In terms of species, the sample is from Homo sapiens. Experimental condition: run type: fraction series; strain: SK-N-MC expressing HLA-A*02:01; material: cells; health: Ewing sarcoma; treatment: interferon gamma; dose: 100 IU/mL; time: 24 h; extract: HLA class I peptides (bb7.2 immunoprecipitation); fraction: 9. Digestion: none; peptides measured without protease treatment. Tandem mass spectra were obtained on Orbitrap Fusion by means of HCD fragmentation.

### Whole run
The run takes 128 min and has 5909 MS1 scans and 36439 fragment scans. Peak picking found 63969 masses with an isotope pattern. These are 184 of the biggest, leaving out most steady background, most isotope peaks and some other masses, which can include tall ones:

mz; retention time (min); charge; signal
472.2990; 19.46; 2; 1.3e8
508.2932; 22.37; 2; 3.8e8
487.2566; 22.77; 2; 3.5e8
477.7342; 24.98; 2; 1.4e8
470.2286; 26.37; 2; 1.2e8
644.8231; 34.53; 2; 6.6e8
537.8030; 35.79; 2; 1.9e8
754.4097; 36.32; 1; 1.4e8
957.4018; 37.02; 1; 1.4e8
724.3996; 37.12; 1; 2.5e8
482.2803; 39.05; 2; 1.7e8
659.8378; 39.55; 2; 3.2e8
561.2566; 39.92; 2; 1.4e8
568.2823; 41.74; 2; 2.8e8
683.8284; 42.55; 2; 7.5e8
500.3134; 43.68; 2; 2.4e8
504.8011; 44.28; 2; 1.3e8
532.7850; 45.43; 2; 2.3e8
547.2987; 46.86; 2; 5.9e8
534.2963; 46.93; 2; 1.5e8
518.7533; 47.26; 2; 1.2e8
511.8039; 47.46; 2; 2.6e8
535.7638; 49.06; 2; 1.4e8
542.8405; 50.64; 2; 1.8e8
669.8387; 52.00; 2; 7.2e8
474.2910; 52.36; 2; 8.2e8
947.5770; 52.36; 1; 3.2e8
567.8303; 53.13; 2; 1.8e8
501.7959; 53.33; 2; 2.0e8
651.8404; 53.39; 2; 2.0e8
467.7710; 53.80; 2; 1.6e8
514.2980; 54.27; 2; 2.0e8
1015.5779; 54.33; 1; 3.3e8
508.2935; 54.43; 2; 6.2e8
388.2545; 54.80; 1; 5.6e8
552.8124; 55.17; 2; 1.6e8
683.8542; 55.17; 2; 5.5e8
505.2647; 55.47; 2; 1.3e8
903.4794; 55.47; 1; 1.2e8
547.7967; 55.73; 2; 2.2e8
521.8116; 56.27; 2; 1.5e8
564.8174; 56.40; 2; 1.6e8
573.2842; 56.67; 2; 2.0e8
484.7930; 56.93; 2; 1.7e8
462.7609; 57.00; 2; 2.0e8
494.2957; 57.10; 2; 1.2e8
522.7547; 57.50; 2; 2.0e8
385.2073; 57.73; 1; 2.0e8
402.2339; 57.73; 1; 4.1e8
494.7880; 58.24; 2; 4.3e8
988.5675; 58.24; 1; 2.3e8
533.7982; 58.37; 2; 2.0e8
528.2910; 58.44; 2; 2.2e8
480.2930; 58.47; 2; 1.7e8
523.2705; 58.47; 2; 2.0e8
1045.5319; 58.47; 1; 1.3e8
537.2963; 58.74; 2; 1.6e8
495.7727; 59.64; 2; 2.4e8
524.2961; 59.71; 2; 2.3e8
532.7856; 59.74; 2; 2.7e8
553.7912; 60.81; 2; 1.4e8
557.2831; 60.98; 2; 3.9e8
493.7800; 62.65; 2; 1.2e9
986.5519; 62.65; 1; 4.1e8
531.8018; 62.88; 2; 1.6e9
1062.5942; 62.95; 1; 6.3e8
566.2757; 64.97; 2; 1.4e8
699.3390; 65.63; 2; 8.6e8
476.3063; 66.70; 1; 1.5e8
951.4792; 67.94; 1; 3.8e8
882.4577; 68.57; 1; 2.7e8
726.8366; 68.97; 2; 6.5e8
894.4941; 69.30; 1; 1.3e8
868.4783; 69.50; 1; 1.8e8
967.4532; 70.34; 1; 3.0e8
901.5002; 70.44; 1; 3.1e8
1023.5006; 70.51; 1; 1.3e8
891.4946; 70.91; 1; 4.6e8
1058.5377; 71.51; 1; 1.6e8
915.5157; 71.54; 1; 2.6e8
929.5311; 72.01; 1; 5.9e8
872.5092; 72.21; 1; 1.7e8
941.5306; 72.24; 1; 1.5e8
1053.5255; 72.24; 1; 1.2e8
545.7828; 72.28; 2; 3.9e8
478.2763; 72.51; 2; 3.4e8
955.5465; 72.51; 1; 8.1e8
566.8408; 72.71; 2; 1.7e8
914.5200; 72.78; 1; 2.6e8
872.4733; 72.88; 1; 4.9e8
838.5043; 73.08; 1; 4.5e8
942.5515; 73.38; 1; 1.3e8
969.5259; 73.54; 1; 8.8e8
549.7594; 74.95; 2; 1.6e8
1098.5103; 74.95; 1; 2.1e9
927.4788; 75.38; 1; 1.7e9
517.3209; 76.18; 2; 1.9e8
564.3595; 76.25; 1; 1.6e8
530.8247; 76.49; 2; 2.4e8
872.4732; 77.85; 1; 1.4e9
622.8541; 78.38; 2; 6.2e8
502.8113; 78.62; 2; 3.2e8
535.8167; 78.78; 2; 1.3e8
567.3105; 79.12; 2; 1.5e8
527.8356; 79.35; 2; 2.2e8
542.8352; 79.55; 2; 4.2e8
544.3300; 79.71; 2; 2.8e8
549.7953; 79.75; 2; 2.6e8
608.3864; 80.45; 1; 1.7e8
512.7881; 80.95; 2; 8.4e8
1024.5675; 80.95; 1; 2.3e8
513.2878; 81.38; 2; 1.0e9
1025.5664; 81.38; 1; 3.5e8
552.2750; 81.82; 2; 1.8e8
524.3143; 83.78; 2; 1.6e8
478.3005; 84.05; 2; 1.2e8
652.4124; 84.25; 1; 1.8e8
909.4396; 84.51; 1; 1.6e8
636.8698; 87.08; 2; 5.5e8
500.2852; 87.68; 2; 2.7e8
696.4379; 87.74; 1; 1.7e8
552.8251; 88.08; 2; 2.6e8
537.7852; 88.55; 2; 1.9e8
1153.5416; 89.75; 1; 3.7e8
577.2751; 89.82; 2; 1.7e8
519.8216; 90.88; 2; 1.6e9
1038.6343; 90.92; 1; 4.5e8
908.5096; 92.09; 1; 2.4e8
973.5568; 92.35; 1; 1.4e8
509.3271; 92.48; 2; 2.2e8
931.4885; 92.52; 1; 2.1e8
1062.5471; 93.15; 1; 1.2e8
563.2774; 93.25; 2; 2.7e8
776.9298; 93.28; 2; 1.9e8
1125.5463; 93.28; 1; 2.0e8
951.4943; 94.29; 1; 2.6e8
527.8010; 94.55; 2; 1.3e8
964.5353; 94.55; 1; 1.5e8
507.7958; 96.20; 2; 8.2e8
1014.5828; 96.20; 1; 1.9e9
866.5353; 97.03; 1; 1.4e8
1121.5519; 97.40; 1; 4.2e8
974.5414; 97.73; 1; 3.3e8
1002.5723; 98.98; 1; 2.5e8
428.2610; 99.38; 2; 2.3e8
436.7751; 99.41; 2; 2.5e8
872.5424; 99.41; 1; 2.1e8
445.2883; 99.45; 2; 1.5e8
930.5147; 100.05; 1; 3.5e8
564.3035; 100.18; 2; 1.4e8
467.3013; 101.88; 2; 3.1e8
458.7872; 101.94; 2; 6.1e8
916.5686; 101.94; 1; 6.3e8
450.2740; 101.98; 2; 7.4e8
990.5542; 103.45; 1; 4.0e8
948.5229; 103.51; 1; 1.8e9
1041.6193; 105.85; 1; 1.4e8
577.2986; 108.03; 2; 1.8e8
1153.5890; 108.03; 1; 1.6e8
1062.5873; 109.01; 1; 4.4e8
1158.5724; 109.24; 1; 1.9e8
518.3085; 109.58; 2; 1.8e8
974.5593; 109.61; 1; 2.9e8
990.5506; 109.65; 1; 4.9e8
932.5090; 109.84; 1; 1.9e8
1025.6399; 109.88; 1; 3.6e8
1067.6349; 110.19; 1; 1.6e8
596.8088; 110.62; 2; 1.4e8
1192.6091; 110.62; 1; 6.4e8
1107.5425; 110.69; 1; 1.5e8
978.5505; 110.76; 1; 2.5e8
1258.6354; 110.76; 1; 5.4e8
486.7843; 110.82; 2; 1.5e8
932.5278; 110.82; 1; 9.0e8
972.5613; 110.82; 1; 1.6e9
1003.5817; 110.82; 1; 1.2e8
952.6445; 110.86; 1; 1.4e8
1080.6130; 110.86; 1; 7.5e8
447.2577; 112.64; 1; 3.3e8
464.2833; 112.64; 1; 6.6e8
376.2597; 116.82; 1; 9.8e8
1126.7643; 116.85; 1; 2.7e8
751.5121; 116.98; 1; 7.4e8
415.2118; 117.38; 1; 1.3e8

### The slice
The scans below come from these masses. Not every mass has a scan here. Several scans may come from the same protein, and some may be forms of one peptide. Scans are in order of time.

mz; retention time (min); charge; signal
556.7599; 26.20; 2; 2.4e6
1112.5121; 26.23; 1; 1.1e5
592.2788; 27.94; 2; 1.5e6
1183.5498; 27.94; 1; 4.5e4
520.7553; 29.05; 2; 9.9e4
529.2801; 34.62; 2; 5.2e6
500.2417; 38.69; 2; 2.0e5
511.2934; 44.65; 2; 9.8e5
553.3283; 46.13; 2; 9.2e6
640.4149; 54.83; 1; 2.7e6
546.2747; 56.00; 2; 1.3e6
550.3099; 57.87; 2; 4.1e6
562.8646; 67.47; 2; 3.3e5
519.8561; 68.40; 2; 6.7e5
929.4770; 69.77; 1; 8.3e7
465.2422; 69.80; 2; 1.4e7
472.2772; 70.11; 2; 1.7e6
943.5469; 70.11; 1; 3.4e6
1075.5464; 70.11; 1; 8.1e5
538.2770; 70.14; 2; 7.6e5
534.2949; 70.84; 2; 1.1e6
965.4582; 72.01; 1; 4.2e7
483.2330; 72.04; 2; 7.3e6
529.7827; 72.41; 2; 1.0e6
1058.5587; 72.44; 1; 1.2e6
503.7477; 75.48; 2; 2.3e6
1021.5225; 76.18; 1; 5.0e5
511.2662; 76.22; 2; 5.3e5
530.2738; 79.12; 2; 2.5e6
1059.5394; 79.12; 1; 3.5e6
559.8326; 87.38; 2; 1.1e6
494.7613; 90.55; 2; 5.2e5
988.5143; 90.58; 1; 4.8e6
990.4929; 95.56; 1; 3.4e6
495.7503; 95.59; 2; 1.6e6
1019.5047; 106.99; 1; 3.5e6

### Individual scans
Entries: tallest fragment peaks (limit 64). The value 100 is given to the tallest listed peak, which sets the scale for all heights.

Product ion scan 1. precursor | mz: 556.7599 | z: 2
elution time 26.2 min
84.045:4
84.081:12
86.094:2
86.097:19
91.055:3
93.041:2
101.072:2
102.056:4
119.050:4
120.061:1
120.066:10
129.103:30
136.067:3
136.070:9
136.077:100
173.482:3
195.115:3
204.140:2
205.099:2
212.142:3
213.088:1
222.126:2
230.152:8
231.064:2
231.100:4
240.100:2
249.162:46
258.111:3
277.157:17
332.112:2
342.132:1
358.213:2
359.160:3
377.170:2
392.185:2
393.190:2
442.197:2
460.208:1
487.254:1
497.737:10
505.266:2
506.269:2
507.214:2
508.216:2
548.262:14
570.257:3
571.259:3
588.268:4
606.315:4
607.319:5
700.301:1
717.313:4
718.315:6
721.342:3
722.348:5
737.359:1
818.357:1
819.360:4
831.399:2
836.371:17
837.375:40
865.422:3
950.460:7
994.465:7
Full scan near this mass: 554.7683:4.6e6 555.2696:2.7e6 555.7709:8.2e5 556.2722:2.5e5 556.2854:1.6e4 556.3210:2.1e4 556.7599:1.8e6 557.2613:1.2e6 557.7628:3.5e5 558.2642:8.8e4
Candidate: YLDDTKQET
Posterior probability: 0.99
Lower-ranked matches: none in contention
Protein: TRAF-type zinc finger domain-containing protein 1 (TRAFD1, O14545)
Fragment matches: 136.077 -> immonium Y; 249.162 -> a(2); 86.097 -> immonium L/I; 277.157 -> b(2); 836.371 -> y(7); 84.081 -> immonium K-NH3; 120.066 -> y(1); 230.152 -> int. TK; 231.100 -> y(2)-H2O; 606.315 -> y(5); 84.045 -> immonium E-H2O; 102.056 -> y(1)-H2O; 359.160 -> y(3)-H2O; 212.142 -> int. TK-H2O; 721.342 -> y(6); 258.111 -> int. QE; 377.170 -> y(3); 505.266 -> y(4); 231.064 -> int. DD; 358.213 -> int. TKQ; 392.185 -> b(3); 101.072 -> immonium Q; 332.112 -> int. DDT; 507.214 -> b(4); 240.100 -> int. QE-H2O; 460.208 -> int. DDTK; 487.254 -> y(4)-H2O; 818.357 -> y(7)-H2O

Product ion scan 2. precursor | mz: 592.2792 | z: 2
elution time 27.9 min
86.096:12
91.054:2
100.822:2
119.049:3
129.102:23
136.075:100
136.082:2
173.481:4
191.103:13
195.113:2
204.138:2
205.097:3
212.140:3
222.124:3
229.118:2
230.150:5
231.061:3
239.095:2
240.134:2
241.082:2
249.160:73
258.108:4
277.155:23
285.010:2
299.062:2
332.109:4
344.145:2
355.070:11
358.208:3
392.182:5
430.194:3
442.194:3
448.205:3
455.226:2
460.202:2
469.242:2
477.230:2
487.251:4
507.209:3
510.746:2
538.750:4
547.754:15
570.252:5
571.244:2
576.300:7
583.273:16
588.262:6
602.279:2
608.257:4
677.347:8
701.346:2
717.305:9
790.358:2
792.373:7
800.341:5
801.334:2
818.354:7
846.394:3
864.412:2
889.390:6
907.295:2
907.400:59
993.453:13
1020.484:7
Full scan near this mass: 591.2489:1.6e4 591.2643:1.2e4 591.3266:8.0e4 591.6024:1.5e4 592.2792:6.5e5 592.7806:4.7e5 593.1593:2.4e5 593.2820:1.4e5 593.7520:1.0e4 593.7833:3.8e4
Compared with scan 1, this peptide measures about 71.04 Da heavier. The peaks in common include that scan's b(2), b(3) and b(4). Shifted by that mass: scan 1's y(1) to 191.103 (y(2) here), y(3) to 448.205 (y(4) here), y(4) to 576.300 (y(5) here), y(5) to 677.347 (y(6) here), y(6) to 792.373 (y(7) here).
Candidate: YLDDTKQETA
Posterior probability: 0.99
Lower-ranked matches: none in contention
Protein: TRAF-type zinc finger domain-containing protein 1 (TRAFD1, O14545)
Fragment matches: 136.075 -> immonium Y; 249.160 -> a(2); 907.400 -> y(8); 277.155 -> b(2); 583.273 -> prec-H2O^2; 547.754 -> b(9)^2; 993.453 -> b(8); 191.103 -> y(2); 86.096 -> immonium L/I; 677.347 -> y(6); 792.373 -> y(7); 576.300 -> y(5); 1020.484 -> y(9); 889.390 -> y(8)-H2O; 230.150 -> int. TK; 392.182 -> b(3); 608.257 -> b(5); 538.750 -> b(9)-H2O^2; 487.251 -> int. TKQE; 332.109 -> int. DDT; 258.108 -> int. QE; 212.140 -> int. TK-H2O; 507.209 -> b(4); 231.061 -> int. DD; 430.194 -> y(4)-H2O; 448.205 -> y(4); 358.208 -> int. TKQ; 846.394 -> b(7)-H2O; 460.202 -> int. DDTK; 864.412 -> b(7); 229.118 -> int. LD; 344.145 -> int. LDD; 510.746 -> y(9)^2

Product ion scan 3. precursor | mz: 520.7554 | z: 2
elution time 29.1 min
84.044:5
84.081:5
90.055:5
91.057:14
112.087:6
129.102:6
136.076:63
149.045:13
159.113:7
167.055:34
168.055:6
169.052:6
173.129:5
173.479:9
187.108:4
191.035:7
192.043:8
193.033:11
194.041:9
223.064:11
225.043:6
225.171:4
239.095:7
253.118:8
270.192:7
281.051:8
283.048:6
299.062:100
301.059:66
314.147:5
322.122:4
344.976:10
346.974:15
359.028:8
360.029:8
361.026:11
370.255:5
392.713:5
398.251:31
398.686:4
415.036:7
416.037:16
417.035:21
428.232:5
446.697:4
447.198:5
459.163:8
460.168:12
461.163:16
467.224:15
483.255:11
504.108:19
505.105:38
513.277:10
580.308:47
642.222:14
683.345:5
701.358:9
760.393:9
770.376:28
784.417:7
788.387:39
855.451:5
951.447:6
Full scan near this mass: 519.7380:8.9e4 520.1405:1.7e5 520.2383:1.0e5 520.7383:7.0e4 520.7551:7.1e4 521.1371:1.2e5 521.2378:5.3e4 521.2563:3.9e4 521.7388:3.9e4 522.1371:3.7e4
Candidate: RLQDTSSYA
Posterior probability: 0.99
Lower-ranked matches: none in contention
Protein: Desmoplakin (DSP, P15924)
Fragment matches: 136.076 -> immonium Y; 788.387 -> b(7); 398.251 -> b(3); 770.376 -> b(7)-H2O; 467.224 -> b(8)-H2O^2; 513.277 -> b(4); 760.393 -> a(7); 701.358 -> b(6); 253.118 -> y(2); 270.192 -> b(2); 951.447 -> b(8); 112.087 -> immonium R-NH3; 84.044 -> immonium Q-NH3; 683.345 -> b(6)-H2O; 370.255 -> a(3); 90.055 -> y(1)

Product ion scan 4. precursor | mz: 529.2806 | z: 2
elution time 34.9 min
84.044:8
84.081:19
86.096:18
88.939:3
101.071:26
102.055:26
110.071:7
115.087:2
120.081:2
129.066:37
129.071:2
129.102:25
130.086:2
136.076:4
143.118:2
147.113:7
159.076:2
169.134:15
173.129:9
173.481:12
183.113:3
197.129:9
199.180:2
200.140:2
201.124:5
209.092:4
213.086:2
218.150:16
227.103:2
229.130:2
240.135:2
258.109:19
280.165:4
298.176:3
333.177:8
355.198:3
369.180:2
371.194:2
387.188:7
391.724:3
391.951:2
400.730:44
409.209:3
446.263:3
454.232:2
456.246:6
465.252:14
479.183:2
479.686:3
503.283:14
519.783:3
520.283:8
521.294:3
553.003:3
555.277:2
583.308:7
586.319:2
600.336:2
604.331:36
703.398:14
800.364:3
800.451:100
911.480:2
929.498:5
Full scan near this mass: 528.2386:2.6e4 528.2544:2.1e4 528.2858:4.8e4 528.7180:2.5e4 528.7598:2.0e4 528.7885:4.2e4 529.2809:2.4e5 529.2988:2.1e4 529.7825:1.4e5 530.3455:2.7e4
Candidate: GAEPVTGTNVL
Posterior probability: 0.60
Lower-ranked matches: none of these (0.40)
Fragment matches: 800.451 -> y(8); 129.066 -> b(2); 604.331 -> y(6); 101.071 -> a(2); 102.055 -> immonium E; 258.109 -> b(3); 86.096 -> immonium L/I; 169.134 -> int. PV-CO; 503.283 -> y(5); 703.398 -> y(7); 197.129 -> int. PV; 173.129 -> int. VT-CO; 84.044 -> immonium E-H2O; 456.246 -> int. PVTGT; 201.124 -> int. VT; 929.498 -> y(9); 280.165 -> int. PVT-H2O; 209.092 -> int. EP-H2O; 183.113 -> int. VT-H2O; 355.198 -> int. PVTG; 298.176 -> int. PVT; 446.263 -> y(4); 159.076 -> int. TG; 555.277 -> b(6); 586.319 -> y(6)-H2O; 454.232 -> b(5); 227.103 -> int. EP; 911.480 -> y(9)-H2O

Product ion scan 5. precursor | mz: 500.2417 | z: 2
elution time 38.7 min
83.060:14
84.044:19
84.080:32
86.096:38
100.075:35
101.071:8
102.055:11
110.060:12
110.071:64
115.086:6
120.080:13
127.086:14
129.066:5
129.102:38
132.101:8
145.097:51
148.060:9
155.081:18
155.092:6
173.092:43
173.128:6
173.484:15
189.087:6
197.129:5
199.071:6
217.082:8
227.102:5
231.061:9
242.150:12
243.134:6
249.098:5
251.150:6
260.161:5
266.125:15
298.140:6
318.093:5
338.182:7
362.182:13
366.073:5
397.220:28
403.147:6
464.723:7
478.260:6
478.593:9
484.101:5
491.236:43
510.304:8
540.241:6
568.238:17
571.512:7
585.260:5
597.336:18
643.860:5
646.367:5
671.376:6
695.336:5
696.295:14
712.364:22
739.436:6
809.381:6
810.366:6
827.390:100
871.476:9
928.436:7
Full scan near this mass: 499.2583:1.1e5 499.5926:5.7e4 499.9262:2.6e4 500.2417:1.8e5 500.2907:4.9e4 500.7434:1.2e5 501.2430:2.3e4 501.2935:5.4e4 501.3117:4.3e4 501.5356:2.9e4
Candidate: ATDDSLHQL
Posterior probability: 0.99
Lower-ranked matches: none in contention
Protein: Squalene monooxygenase (SQLE, Q14534)
Fragment matches: 827.390 -> y(7); 110.071 -> immonium H; 145.097 -> a(2); 173.092 -> b(2); 491.236 -> prec-H2O^2; 86.096 -> immonium L/I; 397.220 -> y(3); 712.364 -> y(6); 84.044 -> immonium Q-NH3; 155.081 -> b(2)-H2O; 597.336 -> y(5); 266.125 -> int. HQ; 242.150 -> y(2)-H2O; 231.061 -> int. DD; 132.101 -> y(1); 101.071 -> immonium Q; 217.082 -> int. TD; 510.304 -> y(4); 464.723 -> y(8)^2; 338.182 -> int. SLH; 928.436 -> y(8); 243.134 -> y(2)-NH3; 809.381 -> y(7)-H2O; 810.366 -> y(7)-NH3; 199.071 -> int. TD-H2O; 189.087 -> int. TD-CO; 403.147 -> b(4); 251.150 -> int. LH; 695.336 -> y(6)-NH3; 318.093 -> int. DDS; 260.161 -> y(2)

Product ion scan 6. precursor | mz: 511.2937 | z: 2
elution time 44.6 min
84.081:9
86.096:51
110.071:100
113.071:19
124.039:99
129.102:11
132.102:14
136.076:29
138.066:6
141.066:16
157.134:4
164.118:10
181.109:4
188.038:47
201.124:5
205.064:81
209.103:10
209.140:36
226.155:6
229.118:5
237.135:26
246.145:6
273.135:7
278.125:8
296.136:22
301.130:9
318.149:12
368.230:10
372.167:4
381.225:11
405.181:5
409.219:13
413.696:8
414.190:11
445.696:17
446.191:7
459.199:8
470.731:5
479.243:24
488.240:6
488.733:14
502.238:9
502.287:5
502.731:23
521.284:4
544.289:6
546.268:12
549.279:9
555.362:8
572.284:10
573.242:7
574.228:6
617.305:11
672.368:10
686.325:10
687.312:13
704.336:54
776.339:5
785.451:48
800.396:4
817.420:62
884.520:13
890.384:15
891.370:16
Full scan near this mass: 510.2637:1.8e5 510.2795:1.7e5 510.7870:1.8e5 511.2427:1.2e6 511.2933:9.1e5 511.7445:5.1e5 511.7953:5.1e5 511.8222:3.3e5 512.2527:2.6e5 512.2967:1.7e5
Candidate: HVTEGIPRL
Posterior probability: 0.99
Lower-ranked matches: none in contention
Protein: TRAF-type zinc finger domain-containing protein 1 (TRAFD1, O14545)
Fragment matches: 110.071 -> immonium H; 86.096 -> immonium L/I; 785.451 -> y(7); 209.140 -> a(2); 237.135 -> b(2); 132.102 -> y(1); 884.520 -> y(8); 368.230 -> y(3)-NH3; 555.362 -> y(5); 502.287 -> prec-H2O^2

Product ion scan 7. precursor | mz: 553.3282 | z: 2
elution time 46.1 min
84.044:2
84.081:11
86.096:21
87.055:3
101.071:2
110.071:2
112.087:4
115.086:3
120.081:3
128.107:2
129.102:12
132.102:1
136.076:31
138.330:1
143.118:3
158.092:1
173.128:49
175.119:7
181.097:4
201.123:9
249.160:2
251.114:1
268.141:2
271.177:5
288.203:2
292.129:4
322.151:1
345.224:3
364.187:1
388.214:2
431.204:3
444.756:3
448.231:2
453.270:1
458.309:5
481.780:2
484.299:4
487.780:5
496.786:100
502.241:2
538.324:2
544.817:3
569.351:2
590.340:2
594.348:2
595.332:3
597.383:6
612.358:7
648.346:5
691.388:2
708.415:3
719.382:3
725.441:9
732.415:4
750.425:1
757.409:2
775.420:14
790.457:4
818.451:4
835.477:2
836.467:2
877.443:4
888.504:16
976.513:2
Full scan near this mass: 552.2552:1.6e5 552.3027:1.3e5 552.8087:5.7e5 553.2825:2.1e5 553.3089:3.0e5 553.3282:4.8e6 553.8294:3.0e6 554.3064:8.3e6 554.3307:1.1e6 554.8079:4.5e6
Candidate: SLYQRAVRL
Posterior probability: 0.99
Lower-ranked matches: none in contention
Protein: Fanconi-associated nuclease 1 (FAN1, Q9Y2M0)
Fragment matches: 173.128 -> a(2); 136.076 -> immonium Y; 86.096 -> immonium L/I; 888.504 -> y(7)-NH3; 725.441 -> y(6)-NH3; 201.123 -> b(2); 597.383 -> y(5)-NH3; 487.780 -> b(8)^2; 271.177 -> y(2)-NH3; 458.309 -> y(4); 648.346 -> b(5); 818.451 -> b(7); 292.129 -> int. YQ; 112.087 -> immonium R-NH3; 790.457 -> a(7); 444.756 -> y(7)-NH3^2; 719.382 -> b(6); 544.817 -> prec-NH3^2; 288.203 -> y(2); 691.388 -> a(6); 84.044 -> immonium Q-NH3; 101.071 -> immonium Q; 448.231 -> int. YQR; 132.102 -> y(1); 453.270 -> y(7)^2; 364.187 -> b(3)

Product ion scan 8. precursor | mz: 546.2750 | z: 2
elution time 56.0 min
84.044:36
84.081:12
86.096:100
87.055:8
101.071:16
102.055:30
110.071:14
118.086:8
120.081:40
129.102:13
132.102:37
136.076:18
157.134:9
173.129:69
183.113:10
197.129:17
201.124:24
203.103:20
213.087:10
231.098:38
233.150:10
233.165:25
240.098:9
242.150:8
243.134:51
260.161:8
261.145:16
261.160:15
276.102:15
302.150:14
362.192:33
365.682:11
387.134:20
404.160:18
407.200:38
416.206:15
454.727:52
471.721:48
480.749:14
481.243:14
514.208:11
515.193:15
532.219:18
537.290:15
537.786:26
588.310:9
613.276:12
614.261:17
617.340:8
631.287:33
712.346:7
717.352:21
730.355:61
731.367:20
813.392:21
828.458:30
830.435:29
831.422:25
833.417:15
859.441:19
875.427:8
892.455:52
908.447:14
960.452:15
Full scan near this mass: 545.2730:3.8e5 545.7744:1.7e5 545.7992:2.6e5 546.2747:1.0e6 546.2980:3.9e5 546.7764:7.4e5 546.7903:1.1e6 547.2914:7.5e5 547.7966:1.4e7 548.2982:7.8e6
Candidate: QQM[Oxidation]QVVTEL
Posterior probability: 0.99
Lower-ranked matches: none in contention
Protein: Homeobox protein PKNOX1 (PKNOX1, P55347)
Fragment matches: 86.096 -> immonium L/I; 730.355 -> b(6); 243.134 -> y(2)-H2O; 132.102 -> y(1); 84.044 -> immonium E-H2O; 631.287 -> b(5); 362.192 -> y(3); 102.055 -> immonium E; 813.392 -> b(7)-H2O; 387.134 -> b(3)-NH3; 404.160 -> b(3); 532.219 -> b(4); 614.261 -> b(5)-NH3; 101.071 -> a(1); 261.145 -> y(2); 515.193 -> b(4)-NH3; 960.452 -> b(8); 613.276 -> b(5)-H2O; 514.208 -> b(4)-H2O; 240.098 -> b(2)-NH3; 712.346 -> b(6)-H2O

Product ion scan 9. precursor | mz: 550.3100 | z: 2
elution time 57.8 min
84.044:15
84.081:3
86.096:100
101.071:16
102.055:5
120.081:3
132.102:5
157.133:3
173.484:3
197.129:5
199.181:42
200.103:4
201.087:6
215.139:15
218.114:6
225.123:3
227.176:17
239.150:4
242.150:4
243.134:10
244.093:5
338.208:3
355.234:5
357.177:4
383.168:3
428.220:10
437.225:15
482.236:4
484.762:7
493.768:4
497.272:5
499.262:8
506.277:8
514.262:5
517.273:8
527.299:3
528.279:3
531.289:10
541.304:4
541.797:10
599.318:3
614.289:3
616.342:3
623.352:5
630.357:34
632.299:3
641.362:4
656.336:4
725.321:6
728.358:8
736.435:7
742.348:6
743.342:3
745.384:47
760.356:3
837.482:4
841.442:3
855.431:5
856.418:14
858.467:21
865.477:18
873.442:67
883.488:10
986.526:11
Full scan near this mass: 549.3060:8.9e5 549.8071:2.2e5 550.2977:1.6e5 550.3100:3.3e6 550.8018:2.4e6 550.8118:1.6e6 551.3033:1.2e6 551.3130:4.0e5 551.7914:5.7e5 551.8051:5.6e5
Candidate: LLQDVRQDL
Posterior probability: 0.98
Lower-ranked matches: none in contention
Protein: Cytoplasmic dynein 1 heavy chain 1 (DYNC1H1, Q14204)
Fragment matches: 86.096 -> immonium L/I; 873.442 -> y(7); 745.384 -> y(6); 199.181 -> a(2); 630.357 -> y(5); 227.176 -> b(2); 101.071 -> immonium Q; 84.044 -> immonium Q-NH3; 437.225 -> y(7)^2; 856.418 -> y(7)-NH3; 986.526 -> y(8); 531.289 -> y(4); 428.220 -> y(7)-H2O^2; 541.797 -> prec-NH3^2; 499.262 -> int. QDVR; 728.358 -> y(6)-NH3; 484.762 -> b(8)^2; 244.093 -> int. QD; 514.262 -> y(4)-NH3; 132.102 -> y(1); 855.431 -> y(7)-H2O; 355.234 -> b(3); 357.177 -> y(3)-H2O; 242.150 -> int. LQ; 493.768 -> y(8)^2; 541.304 -> prec-H2O^2; 338.208 -> b(3)-NH3
Likely co-fragmented peptide: ELIERLEQA [z=2] - 218.114 -> y(2); 243.134 -> b(2); 616.342 -> y(5); 641.362 -> b(5); 858.467 -> y(7); 883.488 -> b(7)

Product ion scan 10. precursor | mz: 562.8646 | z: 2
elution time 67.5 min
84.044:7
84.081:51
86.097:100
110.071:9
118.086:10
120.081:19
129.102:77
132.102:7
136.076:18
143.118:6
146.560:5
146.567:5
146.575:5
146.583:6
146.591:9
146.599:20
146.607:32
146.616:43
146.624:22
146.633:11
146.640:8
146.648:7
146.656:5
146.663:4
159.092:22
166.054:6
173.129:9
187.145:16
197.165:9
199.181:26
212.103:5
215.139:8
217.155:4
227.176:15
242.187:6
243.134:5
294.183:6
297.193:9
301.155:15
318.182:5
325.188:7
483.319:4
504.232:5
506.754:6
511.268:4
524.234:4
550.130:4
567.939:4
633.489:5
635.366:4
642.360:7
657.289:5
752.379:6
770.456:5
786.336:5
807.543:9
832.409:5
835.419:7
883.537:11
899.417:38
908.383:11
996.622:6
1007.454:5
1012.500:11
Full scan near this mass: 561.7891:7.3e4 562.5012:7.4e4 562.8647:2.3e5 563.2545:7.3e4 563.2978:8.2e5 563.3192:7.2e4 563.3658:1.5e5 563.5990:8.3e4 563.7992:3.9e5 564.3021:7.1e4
Candidate: KILKPGGIWI
Posterior probability: 0.99
Lower-ranked matches: none in contention
Protein: Carnosine N-methyltransferase (CARNMT1, Q8N4J0)
Fragment matches: 86.097 -> immonium L/I; 84.081 -> immonium K-NH3; 159.092 -> immonium W; 883.537 -> y(8); 807.543 -> b(8); 325.188 -> int. PGGI; 642.360 -> y(6); 132.102 -> y(1); 996.622 -> y(9); 242.187 -> b(2); 212.103 -> int. PGG; 770.456 -> y(7); 318.182 -> y(2); 511.268 -> int. PGGIW

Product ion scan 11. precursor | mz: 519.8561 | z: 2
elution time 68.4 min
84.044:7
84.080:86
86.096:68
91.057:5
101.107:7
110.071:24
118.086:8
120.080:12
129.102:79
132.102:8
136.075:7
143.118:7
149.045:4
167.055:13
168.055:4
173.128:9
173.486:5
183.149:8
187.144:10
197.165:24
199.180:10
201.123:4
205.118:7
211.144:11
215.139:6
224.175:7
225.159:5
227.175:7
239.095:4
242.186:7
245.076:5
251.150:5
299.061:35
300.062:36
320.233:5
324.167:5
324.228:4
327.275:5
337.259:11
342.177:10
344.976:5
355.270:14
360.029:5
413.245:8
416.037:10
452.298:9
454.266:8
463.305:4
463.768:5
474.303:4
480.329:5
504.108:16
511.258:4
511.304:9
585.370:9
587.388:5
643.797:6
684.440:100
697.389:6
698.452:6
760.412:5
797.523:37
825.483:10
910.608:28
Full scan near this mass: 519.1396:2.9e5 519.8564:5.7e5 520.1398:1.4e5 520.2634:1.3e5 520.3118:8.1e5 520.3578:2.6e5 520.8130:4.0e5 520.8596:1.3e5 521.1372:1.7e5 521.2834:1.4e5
Candidate: KLLPLLRSV
Posterior probability: 0.99
Lower-ranked matches: none in contention
Protein: Major facilitator superfamily domain-containing protein 3 (MFSD3, Q96ES6)
Fragment matches: 684.440 -> y(6); 84.080 -> immonium K-NH3; 86.096 -> immonium L/I; 797.523 -> y(7); 910.608 -> y(8); 355.270 -> b(3); 337.259 -> b(3)-H2O; 118.086 -> y(1); 224.175 -> b(2)-H2O; 101.107 -> a(1); 205.118 -> y(2); 242.186 -> b(2); 587.388 -> y(5); 327.275 -> a(3); 480.329 -> int. PLLR; 225.159 -> b(2)-NH3; 324.228 -> int. LLP; 474.303 -> y(4)

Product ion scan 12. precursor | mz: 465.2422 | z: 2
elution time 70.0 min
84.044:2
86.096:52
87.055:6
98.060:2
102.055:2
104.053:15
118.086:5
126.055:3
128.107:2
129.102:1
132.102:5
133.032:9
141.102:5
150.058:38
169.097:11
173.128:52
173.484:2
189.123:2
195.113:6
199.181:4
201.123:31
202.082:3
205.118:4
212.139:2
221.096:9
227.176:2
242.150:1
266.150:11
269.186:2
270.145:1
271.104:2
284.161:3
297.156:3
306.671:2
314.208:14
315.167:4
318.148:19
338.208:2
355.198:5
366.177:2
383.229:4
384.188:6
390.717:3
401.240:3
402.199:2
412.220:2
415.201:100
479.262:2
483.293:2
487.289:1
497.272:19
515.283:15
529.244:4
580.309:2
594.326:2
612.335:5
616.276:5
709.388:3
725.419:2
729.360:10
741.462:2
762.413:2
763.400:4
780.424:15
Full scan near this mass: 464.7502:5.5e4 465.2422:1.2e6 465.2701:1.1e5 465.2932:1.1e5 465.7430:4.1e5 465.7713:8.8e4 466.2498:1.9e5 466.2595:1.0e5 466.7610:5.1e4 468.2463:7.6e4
Candidate: SLISNPPAM
Posterior probability: 0.99
Lower-ranked matches: none in contention
Protein: Nck-associated protein 1-like (NCKAP1L, P55160)
Fragment matches: 415.201 -> y(4); 173.128 -> a(2); 86.096 -> immonium L/I; 150.058 -> y(1); 201.123 -> b(2); 318.148 -> y(3); 497.272 -> b(5)-H2O; 780.424 -> b(8); 104.053 -> immonium M; 515.283 -> b(5); 314.208 -> b(3); 169.097 -> int. PA; 266.150 -> int. PPA; 729.360 -> y(7); 221.096 -> y(2); 87.055 -> immonium N; 195.113 -> int. PP; 141.102 -> int. PA-CO; 616.276 -> y(6); 612.335 -> b(6); 529.244 -> y(5); 199.181 -> int. LI-CO; 383.229 -> b(4)-H2O; 763.400 -> b(8)-NH3; 315.167 -> int. ISN; 401.240 -> b(4); 202.082 -> int. SN; 297.156 -> int. ISN-H2O; 709.388 -> b(7); 762.413 -> b(8)-H2O; 227.176 -> int. LI; 594.326 -> b(6)-H2O; 412.220 -> int. ISNP; 487.289 -> a(5)

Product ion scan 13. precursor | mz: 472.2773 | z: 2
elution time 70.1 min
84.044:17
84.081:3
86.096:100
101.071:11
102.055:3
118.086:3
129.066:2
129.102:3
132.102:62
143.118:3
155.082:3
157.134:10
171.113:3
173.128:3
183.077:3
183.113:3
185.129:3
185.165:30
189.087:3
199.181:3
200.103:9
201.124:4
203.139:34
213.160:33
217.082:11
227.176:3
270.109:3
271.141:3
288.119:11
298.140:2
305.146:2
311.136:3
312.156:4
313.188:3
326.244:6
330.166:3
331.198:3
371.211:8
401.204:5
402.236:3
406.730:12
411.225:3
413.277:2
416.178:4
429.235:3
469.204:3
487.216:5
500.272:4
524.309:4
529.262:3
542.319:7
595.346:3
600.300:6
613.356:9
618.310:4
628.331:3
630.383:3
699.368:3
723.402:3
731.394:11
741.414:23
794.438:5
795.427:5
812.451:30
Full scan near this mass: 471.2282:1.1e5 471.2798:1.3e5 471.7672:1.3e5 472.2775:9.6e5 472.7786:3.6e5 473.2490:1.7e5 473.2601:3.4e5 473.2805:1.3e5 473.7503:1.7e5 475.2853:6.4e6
Candidate: VLISEAQAI
Posterior probability: 0.99
Lower-ranked matches: none in contention
Protein: Cytoplasmic dynein 1 heavy chain 1 (DYNC1H1, Q14204)
Fragment matches: 86.096 -> immonium L/I; 132.102 -> y(1); 203.139 -> y(2); 213.160 -> b(2); 812.451 -> b(8); 185.165 -> a(2); 741.414 -> b(7); 84.044 -> immonium E-H2O; 101.071 -> immonium Q; 217.082 -> int. SE; 731.394 -> y(7); 288.119 -> int. SEA; 200.103 -> int. AQ; 613.356 -> b(6); 542.319 -> b(5); 326.244 -> b(3); 600.300 -> y(6)-H2O; 795.427 -> b(8)-NH3; 794.438 -> b(8)-H2O; 401.204 -> int. ISEA; 618.310 -> y(6); 416.178 -> int. SEAQ; 312.156 -> int. ISE-H2O; 201.124 -> int. IS; 524.309 -> b(5)-H2O; 402.236 -> y(4); 313.188 -> y(3)-H2O; 199.181 -> int. LI-CO; 183.113 -> int. IS-H2O; 102.055 -> immonium E; 271.141 -> int. AQA; 185.129 -> y(2)-H2O; 331.198 -> y(3); 173.128 -> int. IS-CO; 227.176 -> int. LI; 189.087 -> int. SE-CO; 270.109 -> int. SEA-H2O; 595.346 -> b(6)-H2O; 330.166 -> int. ISE; 723.402 -> b(7)-H2O; 413.277 -> b(4)

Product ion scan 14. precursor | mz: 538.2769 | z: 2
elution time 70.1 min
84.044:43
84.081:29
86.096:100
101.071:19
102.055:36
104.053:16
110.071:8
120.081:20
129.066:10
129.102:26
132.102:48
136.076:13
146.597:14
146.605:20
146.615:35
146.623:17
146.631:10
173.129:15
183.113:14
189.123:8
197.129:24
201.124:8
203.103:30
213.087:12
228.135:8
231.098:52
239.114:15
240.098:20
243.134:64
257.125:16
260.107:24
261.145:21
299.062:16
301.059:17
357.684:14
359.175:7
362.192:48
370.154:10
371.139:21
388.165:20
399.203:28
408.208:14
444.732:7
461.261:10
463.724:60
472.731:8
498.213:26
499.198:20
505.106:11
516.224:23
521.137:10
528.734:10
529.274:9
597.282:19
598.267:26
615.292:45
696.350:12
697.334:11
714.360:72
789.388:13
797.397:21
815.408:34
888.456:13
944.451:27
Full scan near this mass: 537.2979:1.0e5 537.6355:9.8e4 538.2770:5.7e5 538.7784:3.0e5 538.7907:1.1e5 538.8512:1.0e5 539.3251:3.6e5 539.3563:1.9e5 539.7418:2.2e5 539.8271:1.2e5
Relative to scan 8, this peptide measures about 16.00 Da lighter. Recurring here: scan 8's y(1), y(2) and y(3). Shifted by that mass: that scan's b(3) to 388.165, b(4) to 516.224, b(5) to 615.292, b(6) to 714.360, b(8) to 944.451.
Candidate: QQMQVVTEL
Posterior probability: 0.99
Lower-ranked matches: none in contention
Protein: Homeobox protein PKNOX1 (PKNOX1, P55347)
Fragment matches: 86.096 -> immonium L/I; 714.360 -> b(6); 243.134 -> y(2)-H2O; 231.098 -> int. TE; 362.192 -> y(3); 132.102 -> y(1); 615.292 -> b(5); 84.044 -> immonium E-H2O; 102.055 -> immonium E; 815.408 -> b(7); 203.103 -> int. TE-CO; 944.451 -> b(8); 498.213 -> b(4)-H2O; 598.267 -> b(5)-NH3; 260.107 -> int. QM; 516.224 -> b(4); 371.139 -> b(3)-NH3; 261.145 -> y(2); 797.397 -> b(7)-H2O; 240.098 -> b(2)-NH3; 388.165 -> b(3); 499.198 -> b(4)-NH3; 101.071 -> a(1); 597.282 -> b(5)-H2O; 104.053 -> immonium M; 257.125 -> b(2); 173.129 -> int. VT-CO; 239.114 -> b(2)-H2O; 183.113 -> int. VT-H2O; 213.087 -> int. TE-H2O; 696.350 -> b(6)-H2O; 697.334 -> b(6)-NH3; 461.261 -> y(4); 370.154 -> b(3)-H2O; 529.274 -> prec-H2O^2; 201.124 -> int. VT; 228.135 -> int. QV; 359.175 -> int. MQV

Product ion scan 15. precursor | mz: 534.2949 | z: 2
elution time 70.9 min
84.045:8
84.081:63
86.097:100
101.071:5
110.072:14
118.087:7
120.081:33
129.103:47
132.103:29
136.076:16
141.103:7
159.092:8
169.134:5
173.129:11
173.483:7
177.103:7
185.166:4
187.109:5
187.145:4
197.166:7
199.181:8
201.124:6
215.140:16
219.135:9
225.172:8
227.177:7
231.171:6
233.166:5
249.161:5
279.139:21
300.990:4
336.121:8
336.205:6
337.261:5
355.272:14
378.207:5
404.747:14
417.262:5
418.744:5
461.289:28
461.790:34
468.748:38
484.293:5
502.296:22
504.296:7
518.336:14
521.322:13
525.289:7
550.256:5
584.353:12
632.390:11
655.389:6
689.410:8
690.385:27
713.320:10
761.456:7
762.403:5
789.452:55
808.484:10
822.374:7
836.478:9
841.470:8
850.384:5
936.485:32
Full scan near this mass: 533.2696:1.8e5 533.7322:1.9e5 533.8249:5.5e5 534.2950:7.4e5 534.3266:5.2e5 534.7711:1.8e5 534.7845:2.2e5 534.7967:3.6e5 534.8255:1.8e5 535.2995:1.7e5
Candidate: KLLYGDVM[Oxidation]L
Posterior probability: 0.99
Lower-ranked matches: none in contention
Protein: KRAB domain-containing protein 5 (KRBOX5, Q7Z2F6)
Fragment matches: 86.097 -> immonium L/I; 84.081 -> immonium K-NH3; 789.452 -> b(7); 468.748 -> b(8)^2; 936.485 -> b(8); 132.103 -> y(1); 690.385 -> b(6); 502.296 -> prec-CH4SO^2; 279.139 -> y(2); 136.076 -> immonium Y; 215.140 -> y(2)-CH4SO; 355.272 -> b(3); 518.336 -> b(4); 713.320 -> y(6); 199.181 -> int. LL-CO; 336.121 -> int. YGD; 761.456 -> a(7); 227.177 -> int. LL; 525.289 -> prec-H2O^2; 550.256 -> y(5); 337.261 -> b(3)-H2O; 762.403 -> y(7)-CH4SO; 378.207 -> y(3)
Likely co-fragmented peptide: RLFSKGFLV [z=2] - 118.087 -> y(1); 231.171 -> y(2); 417.262 -> b(3); 504.296 -> b(4); 632.390 -> b(5); 689.410 -> b(6); 836.478 -> b(7)

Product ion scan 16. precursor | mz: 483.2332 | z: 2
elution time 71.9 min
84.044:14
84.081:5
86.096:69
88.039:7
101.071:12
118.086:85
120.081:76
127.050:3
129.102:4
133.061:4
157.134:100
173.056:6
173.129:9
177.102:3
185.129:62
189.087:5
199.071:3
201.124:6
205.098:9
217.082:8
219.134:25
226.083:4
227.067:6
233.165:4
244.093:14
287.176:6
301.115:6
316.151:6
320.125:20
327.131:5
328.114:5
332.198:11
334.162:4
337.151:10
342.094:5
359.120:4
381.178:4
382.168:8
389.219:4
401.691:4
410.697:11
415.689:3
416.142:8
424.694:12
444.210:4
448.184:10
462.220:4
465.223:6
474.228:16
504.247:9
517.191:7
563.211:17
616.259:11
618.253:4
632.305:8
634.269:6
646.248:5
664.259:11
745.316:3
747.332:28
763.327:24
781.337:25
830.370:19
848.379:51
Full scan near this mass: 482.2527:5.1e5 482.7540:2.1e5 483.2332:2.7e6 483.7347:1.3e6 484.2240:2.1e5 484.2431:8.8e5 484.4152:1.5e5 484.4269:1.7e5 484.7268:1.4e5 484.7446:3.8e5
Candidate: ALFGDQDTV
Posterior probability: 0.99
Lower-ranked matches: none in contention
Protein: Transcription factor SOX-6 (SOX6, P35712)
Fragment matches: 157.134 -> a(2); 118.086 -> y(1); 120.081 -> immonium F; 86.096 -> immonium L/I; 185.129 -> b(2); 848.379 -> b(8); 747.332 -> b(7); 219.134 -> y(2); 781.337 -> y(7); 763.327 -> y(7)-H2O; 320.125 -> int. FGD; 830.370 -> b(8)-H2O; 474.228 -> prec-H2O^2; 244.093 -> int. DQ; 84.044 -> immonium Q-NH3; 101.071 -> immonium Q; 332.198 -> b(3); 616.259 -> y(6)-H2O; 448.184 -> int. FGDQ; 504.247 -> b(5); 205.098 -> int. FG; 632.305 -> b(6); 416.142 -> int. GDQD; 217.082 -> int. DT; 88.039 -> immonium D; 173.056 -> int. GD; 201.124 -> y(2)-H2O; 316.151 -> y(3)-H2O; 301.115 -> int. GDQ; 634.269 -> y(6); 189.087 -> int. DT-CO; 359.120 -> int. DQD; 444.210 -> y(4)-H2O; 462.220 -> y(4); 389.219 -> b(4); 334.162 -> y(3); 199.071 -> int. DT-H2O; 177.102 -> int. FG-CO

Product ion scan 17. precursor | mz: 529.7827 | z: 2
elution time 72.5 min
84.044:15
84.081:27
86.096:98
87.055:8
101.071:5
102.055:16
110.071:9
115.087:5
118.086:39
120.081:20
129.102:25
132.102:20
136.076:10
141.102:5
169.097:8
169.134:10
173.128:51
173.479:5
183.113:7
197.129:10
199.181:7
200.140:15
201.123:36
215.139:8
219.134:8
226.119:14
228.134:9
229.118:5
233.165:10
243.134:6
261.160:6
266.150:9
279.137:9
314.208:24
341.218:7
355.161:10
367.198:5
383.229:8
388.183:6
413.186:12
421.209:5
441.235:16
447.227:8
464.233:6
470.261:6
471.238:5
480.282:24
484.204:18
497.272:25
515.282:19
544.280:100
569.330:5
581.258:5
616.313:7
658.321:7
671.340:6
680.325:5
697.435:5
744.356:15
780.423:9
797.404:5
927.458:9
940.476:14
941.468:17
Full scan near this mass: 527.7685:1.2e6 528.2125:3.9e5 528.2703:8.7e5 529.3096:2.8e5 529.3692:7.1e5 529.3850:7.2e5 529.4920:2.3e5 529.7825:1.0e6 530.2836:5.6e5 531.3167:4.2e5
Against scan 12, this peptide measures about 129.08 Da heavier. Shared peaks include that scan's b(2), b(3), b(5) and b(8). Shifted by that mass: scan 12's y(1) to 279.137 (y(2) here), y(3) to 447.227 (y(4) here), y(4) to 544.280 (y(5) here), y(5) to 658.321 (y(6) here).
Candidate: SLISNPPAM[Oxidation]I
Posterior probability: 0.99
Lower-ranked matches: none in contention
Protein: Nck-associated protein 1-like (NCKAP1L, P55160)
Fragment matches: 544.280 -> y(5); 86.096 -> immonium L/I; 173.128 -> a(2); 201.123 -> b(2); 497.272 -> b(5)-H2O; 314.208 -> b(3); 480.282 -> y(5)-CH4SO; 132.102 -> y(1); 515.282 -> b(5); 413.186 -> int. PPAM[Oxidation]; 279.137 -> y(2); 266.150 -> int. PPA; 927.458 -> b(9); 780.423 -> b(8); 87.055 -> immonium N; 447.227 -> y(4); 383.229 -> b(4)-H2O; 169.097 -> int. PA; 215.139 -> y(2)-CH4SO; 658.321 -> y(6); 183.113 -> b(2)-H2O; 141.102 -> int. PA-CO

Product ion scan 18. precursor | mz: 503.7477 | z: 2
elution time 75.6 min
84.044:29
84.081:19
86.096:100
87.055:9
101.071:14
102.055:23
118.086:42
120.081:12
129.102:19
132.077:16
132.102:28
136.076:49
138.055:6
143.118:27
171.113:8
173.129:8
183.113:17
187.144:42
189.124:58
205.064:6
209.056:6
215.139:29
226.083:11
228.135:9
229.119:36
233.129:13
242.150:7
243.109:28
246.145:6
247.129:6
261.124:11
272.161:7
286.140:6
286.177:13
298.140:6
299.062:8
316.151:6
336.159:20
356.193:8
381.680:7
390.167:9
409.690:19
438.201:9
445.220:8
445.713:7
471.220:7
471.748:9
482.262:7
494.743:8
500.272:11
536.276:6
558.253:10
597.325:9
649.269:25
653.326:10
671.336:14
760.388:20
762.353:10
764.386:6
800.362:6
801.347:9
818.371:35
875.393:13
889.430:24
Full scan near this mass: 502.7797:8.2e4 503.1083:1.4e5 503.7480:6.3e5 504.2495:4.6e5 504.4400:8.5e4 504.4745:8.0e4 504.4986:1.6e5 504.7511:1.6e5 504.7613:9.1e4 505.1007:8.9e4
Candidate: NQLDSLM[Oxidation]GL
Posterior probability: 0.99
Lower-ranked matches: none in contention
Protein: TRAF-type zinc finger domain-containing protein 1 (TRAFD1, O14545)
Fragment matches: 86.096 -> immonium L/I; 189.124 -> y(2); 818.371 -> b(7); 84.044 -> immonium Q-NH3; 132.102 -> y(1); 243.109 -> b(2); 336.159 -> y(3); 101.071 -> immonium Q; 671.336 -> b(6); 875.393 -> b(8); 226.083 -> b(2)-NH3; 653.326 -> b(6)-H2O; 558.253 -> b(5); 87.055 -> a(1); 801.347 -> b(7)-NH3; 471.748 -> prec-CH4SO^2; 356.193 -> b(3); 171.113 -> y(2)-H2O; 494.743 -> prec-H2O^2; 471.220 -> b(4); 272.161 -> y(3)-CH4SO; 298.140 -> int. LDS-H2O; 764.386 -> y(7); 316.151 -> int. LDS; 800.362 -> b(7)-H2O; 536.276 -> y(5)

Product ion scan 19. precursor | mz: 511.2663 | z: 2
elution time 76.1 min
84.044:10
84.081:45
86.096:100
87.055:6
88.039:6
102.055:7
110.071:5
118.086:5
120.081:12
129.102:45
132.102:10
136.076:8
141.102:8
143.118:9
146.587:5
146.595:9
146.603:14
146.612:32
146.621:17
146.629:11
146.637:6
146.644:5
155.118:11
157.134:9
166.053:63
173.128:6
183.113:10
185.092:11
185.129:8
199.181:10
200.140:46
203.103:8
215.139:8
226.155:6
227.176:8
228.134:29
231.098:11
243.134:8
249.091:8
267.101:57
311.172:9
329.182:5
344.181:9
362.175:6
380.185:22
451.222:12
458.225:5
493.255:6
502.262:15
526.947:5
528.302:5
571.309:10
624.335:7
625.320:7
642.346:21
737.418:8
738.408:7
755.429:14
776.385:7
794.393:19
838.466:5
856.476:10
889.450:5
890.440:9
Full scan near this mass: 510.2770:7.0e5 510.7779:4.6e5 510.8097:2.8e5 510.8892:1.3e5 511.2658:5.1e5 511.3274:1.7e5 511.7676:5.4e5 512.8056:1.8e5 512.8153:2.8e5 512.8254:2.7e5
Candidate: NLTELALTM[Oxidation]
Posterior probability: 0.99
Lower-ranked matches: none in contention
Protein: Nck-associated protein 1-like (NCKAP1L, P55160)
Fragment matches: 86.096 -> immonium L/I; 166.053 -> y(1); 267.101 -> y(2); 200.140 -> a(2); 228.134 -> b(2); 380.185 -> y(3); 642.346 -> b(6); 794.393 -> y(7); 502.262 -> prec-H2O^2; 755.429 -> b(7); 451.222 -> y(4); 231.098 -> int. TE; 84.044 -> immonium E-H2O; 856.476 -> b(8); 571.309 -> b(5); 344.181 -> int. LTE; 311.172 -> b(3)-H2O; 157.134 -> int. LA-CO; 203.103 -> y(2)-CH4SO; 737.418 -> b(7)-H2O; 249.091 -> y(2)-H2O; 185.129 -> int. LA; 243.134 -> int. EL; 215.139 -> int. LT; 102.055 -> immonium E; 625.320 -> b(6)-NH3; 776.385 -> y(7)-H2O; 738.408 -> b(7)-NH3; 624.335 -> b(6)-H2O; 362.175 -> y(3)-H2O; 87.055 -> a(1); 458.225 -> b(4); 838.466 -> b(8)-H2O; 329.182 -> b(3)

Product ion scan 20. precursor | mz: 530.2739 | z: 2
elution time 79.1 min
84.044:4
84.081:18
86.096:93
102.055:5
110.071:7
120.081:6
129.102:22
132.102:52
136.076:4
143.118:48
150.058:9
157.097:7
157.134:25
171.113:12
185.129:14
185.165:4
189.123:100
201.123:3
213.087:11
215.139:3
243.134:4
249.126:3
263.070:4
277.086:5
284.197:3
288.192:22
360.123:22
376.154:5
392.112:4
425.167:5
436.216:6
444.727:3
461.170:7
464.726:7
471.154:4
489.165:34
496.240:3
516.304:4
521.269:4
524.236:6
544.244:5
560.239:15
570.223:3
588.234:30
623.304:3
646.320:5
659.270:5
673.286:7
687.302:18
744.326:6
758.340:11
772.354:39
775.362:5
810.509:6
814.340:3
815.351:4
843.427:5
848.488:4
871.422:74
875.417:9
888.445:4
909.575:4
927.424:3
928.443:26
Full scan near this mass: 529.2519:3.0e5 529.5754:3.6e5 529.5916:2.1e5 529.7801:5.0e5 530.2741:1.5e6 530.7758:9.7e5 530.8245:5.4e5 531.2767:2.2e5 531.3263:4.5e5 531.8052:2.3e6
Candidate: ALPDM[Oxidation]EVVGL
Posterior probability: 0.99
Lower-ranked matches: none in contention
Protein: Cytoplasmic dynein 1 heavy chain 1 (DYNC1H1, Q14204)
Fragment matches: 189.123 -> y(2); 86.096 -> immonium L/I; 871.422 -> b(8); 132.102 -> y(1); 772.354 -> b(7); 489.165 -> int. PDM[Oxidation]E; 588.234 -> int. PDM[Oxidation]EV; 928.443 -> b(9); 157.134 -> a(2); 129.102 -> int. VG-CO; 360.123 -> int. PDM[Oxidation]; 288.192 -> y(3); 687.302 -> int. PDM[Oxidation]EVV; 185.129 -> b(2); 171.113 -> y(2)-H2O; 213.087 -> int. PD; 875.417 -> y(8); 157.097 -> int. VG; 673.286 -> b(6); 544.244 -> b(5); 102.055 -> immonium E; 376.154 -> int. M[Oxidation]EV; 277.086 -> int. M[Oxidation]E; 843.427 -> a(8); 263.070 -> int. DM[Oxidation]; 516.304 -> y(5); 521.269 -> prec-H2O^2; 392.112 -> int. DM[Oxidation]E; 84.044 -> immonium E-H2O

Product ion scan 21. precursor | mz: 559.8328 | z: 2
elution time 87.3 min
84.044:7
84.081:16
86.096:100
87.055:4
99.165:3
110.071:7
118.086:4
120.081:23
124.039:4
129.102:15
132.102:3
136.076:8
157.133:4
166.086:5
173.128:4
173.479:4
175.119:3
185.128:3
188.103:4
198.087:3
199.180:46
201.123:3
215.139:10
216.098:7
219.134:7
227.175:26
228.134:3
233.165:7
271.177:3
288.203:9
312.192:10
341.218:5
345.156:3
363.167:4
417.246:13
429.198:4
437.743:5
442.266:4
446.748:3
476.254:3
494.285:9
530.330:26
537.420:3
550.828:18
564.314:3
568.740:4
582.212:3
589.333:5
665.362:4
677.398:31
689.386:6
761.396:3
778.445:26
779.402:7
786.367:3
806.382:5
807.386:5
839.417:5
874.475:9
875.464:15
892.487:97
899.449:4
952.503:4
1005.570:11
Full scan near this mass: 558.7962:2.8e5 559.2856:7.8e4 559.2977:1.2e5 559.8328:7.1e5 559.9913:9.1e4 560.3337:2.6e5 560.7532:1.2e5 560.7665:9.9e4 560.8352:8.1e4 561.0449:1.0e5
Candidate: LLNTFLERL
Posterior probability: 0.99
Lower-ranked matches: none in contention
Protein: Cytoplasmic dynein 1 heavy chain 1 (DYNC1H1, Q14204)
Fragment matches: 86.096 -> immonium L/I; 892.487 -> y(7); 199.180 -> a(2); 677.398 -> y(5); 530.330 -> y(4); 778.445 -> y(6); 227.175 -> b(2); 120.081 -> immonium F; 550.828 -> prec-H2O^2; 875.464 -> y(7)-NH3; 417.246 -> y(3); 1005.570 -> y(8); 494.285 -> b(8)^2; 874.475 -> y(7)-H2O; 288.203 -> y(2); 216.098 -> int. NT; 84.044 -> immonium E-H2O; 437.743 -> y(7)-H2O^2; 341.218 -> b(3); 589.333 -> b(5); 87.055 -> immonium N; 188.103 -> int. NT-CO; 442.266 -> b(4); 363.167 -> int. NTF; 271.177 -> y(2)-NH3; 132.102 -> y(1); 228.134 -> int. LN; 198.087 -> int. NT-H2O; 345.156 -> int. NTF-H2O; 476.254 -> int. LNTF; 446.748 -> y(7)^2

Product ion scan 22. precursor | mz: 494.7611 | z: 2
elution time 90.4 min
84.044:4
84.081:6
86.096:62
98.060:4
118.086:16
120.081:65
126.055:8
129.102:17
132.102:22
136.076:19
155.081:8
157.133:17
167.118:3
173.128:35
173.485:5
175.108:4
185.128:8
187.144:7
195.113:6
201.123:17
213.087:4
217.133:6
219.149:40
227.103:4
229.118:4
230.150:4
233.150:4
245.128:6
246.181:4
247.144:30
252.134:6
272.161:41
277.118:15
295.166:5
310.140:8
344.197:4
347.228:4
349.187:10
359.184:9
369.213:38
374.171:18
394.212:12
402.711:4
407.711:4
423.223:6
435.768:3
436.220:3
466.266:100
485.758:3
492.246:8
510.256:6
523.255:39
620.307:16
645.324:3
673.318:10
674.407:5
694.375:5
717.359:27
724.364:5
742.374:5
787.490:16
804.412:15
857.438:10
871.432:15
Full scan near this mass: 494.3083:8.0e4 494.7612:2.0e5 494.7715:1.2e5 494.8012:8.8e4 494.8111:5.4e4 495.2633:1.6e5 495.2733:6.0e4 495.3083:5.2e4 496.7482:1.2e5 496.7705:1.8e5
Candidate: FVFEPPPGV
Posterior probability: 0.99
Lower-ranked matches: none in contention
Protein: Cytoplasmic dynein 1 heavy chain 1 (DYNC1H1, Q14204)
Fragment matches: 466.266 -> y(5); 120.081 -> immonium F; 272.161 -> y(3); 219.149 -> a(2); 523.255 -> b(4); 369.213 -> y(4); 247.144 -> b(2); 717.359 -> b(6); 374.171 -> int. FEP; 118.086 -> y(1); 620.307 -> b(5); 277.118 -> int. FE; 871.432 -> b(8); 394.212 -> b(3); 349.187 -> int. PPPG; 155.081 -> int. PG; 195.113 -> int. PP; 252.134 -> int. PPG; 742.374 -> y(7); 724.364 -> y(7)-H2O; 175.108 -> y(2); 84.044 -> immonium E-H2O; 227.103 -> int. EP; 485.758 -> prec-H2O^2; 167.118 -> int. PP-CO

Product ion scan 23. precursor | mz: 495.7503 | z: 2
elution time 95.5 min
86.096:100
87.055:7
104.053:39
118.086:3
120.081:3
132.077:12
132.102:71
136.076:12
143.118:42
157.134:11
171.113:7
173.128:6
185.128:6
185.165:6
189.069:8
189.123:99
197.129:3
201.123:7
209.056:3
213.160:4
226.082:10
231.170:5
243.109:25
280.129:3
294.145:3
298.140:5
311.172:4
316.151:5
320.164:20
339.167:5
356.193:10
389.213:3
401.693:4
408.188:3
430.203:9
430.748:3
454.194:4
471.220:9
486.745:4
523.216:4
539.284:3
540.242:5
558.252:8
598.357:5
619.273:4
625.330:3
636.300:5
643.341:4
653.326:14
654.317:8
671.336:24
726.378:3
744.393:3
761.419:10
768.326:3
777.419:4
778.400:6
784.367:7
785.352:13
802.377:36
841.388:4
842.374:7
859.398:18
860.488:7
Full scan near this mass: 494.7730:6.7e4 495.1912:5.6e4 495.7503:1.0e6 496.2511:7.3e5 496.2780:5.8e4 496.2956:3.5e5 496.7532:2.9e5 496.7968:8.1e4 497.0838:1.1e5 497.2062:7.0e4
Compared with scan 18, this peptide measures about 15.99 Da lighter. Recurring here: that scan's b(2), b(3), b(4), b(5), b(6), y(1) and y(2). Shifted by that mass: that scan's b(7) to 802.377, b(8) to 859.398, y(3) to 320.164.
Candidate: NQLDSLMGL
Posterior probability: 0.98
Lower-ranked matches: none in contention
Protein: TRAF-type zinc finger domain-containing protein 1 (TRAFD1, O14545)
Fragment matches: 86.096 -> immonium L/I; 189.123 -> y(2); 132.102 -> y(1); 104.053 -> immonium M; 802.377 -> b(7); 243.109 -> b(2); 671.336 -> b(6); 320.164 -> y(3); 859.398 -> b(8); 653.326 -> b(6)-H2O; 785.352 -> b(7)-NH3; 226.082 -> b(2)-NH3; 356.193 -> b(3); 471.220 -> b(4); 558.252 -> b(5); 189.069 -> int. MG; 842.374 -> b(8)-NH3; 87.055 -> a(1); 171.113 -> y(2)-H2O; 784.367 -> b(7)-H2O; 201.123 -> int. SL; 173.128 -> int. SL-CO; 298.140 -> int. LDS-H2O; 540.242 -> b(5)-H2O; 316.151 -> int. LDS; 339.167 -> b(3)-NH3; 643.341 -> a(6); 454.194 -> b(4)-NH3; 841.388 -> b(8)-H2O; 486.745 -> prec-H2O^2

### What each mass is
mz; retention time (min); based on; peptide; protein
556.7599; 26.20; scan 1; YLDDTKQET; TRAFD1
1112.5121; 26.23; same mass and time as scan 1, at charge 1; YLDDTKQET; TRAFD1
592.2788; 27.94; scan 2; YLDDTKQETA; TRAFD1
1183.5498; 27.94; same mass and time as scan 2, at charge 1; YLDDTKQETA; TRAFD1
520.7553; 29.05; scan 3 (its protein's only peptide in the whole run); RLQDTSSYA; DSP (rests on one peptide)
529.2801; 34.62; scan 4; GAEPVTGTNVL (uncertain); -
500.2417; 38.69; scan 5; ATDDSLHQL; SQLE
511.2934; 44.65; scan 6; HVTEGIPRL; TRAFD1
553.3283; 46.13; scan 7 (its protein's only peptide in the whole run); SLYQRAVRL; FAN1 (rests on one peptide)
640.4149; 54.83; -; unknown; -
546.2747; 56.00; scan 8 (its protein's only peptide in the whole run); QQM[Oxidation]QVVTEL; PKNOX1 (rests on one peptide)
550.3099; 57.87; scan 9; LLQDVRQDL; DYNC1H1
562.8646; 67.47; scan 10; KILKPGGIWI; CARNMT1
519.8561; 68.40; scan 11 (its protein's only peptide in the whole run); KLLPLLRSV; MFSD3 (rests on one peptide)
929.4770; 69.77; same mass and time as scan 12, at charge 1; SLISNPPAM; NCKAP1L
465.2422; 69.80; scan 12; SLISNPPAM; NCKAP1L
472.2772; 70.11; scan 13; VLISEAQAI; DYNC1H1
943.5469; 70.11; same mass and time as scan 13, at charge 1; VLISEAQAI; DYNC1H1
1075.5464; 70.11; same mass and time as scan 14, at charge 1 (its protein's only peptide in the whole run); QQMQVVTEL; PKNOX1 (rests on one peptide)
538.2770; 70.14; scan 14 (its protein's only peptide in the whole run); QQMQVVTEL; PKNOX1 (rests on one peptide)
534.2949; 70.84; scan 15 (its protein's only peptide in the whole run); KLLYGDVM[Oxidation]L; KRBOX5 (rests on one peptide)
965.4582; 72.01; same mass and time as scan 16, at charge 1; ALFGDQDTV; SOX6
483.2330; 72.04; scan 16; ALFGDQDTV; SOX6
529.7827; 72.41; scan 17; SLISNPPAM[Oxidation]I; NCKAP1L
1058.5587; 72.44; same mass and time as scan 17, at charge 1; SLISNPPAM[Oxidation]I; NCKAP1L
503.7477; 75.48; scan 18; NQLDSLM[Oxidation]GL; TRAFD1
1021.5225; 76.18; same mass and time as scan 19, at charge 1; NLTELALTM[Oxidation]; NCKAP1L
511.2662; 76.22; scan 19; NLTELALTM[Oxidation]; NCKAP1L
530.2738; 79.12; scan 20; ALPDM[Oxidation]EVVGL; DYNC1H1
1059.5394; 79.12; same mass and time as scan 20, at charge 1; ALPDM[Oxidation]EVVGL; DYNC1H1
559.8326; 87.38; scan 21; LLNTFLERL; DYNC1H1
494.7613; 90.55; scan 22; FVFEPPPGV; DYNC1H1
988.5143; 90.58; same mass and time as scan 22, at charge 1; FVFEPPPGV; DYNC1H1
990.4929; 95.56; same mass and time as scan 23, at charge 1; NQLDSLMGL; TRAFD1
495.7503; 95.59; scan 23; NQLDSLMGL; TRAFD1
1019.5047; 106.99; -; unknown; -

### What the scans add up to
- Scans 1, 2, 6, 18 and 23: 4 peptides of TRAF-type zinc finger domain-containing protein 1 (TRAFD1, O14545). These scans cover residues 348-356, 399-407 and 433-442 of its 582 residues.
- Scans 9, 13, 20, 21 and 22: 5 peptides of Cytoplasmic dynein 1 heavy chain 1 (DYNC1H1, Q14204). These scans cover residues 2611-2620, 3453-3461, 4145-4153, 4264-4272 and 4423-4431 of its 4646 residues.
- Scans 12, 17 and 19: 3 peptides of Nck-associated protein 1-like (NCKAP1L, P55160). These scans cover residues 229-238 and 682-690 of its 1127 residues.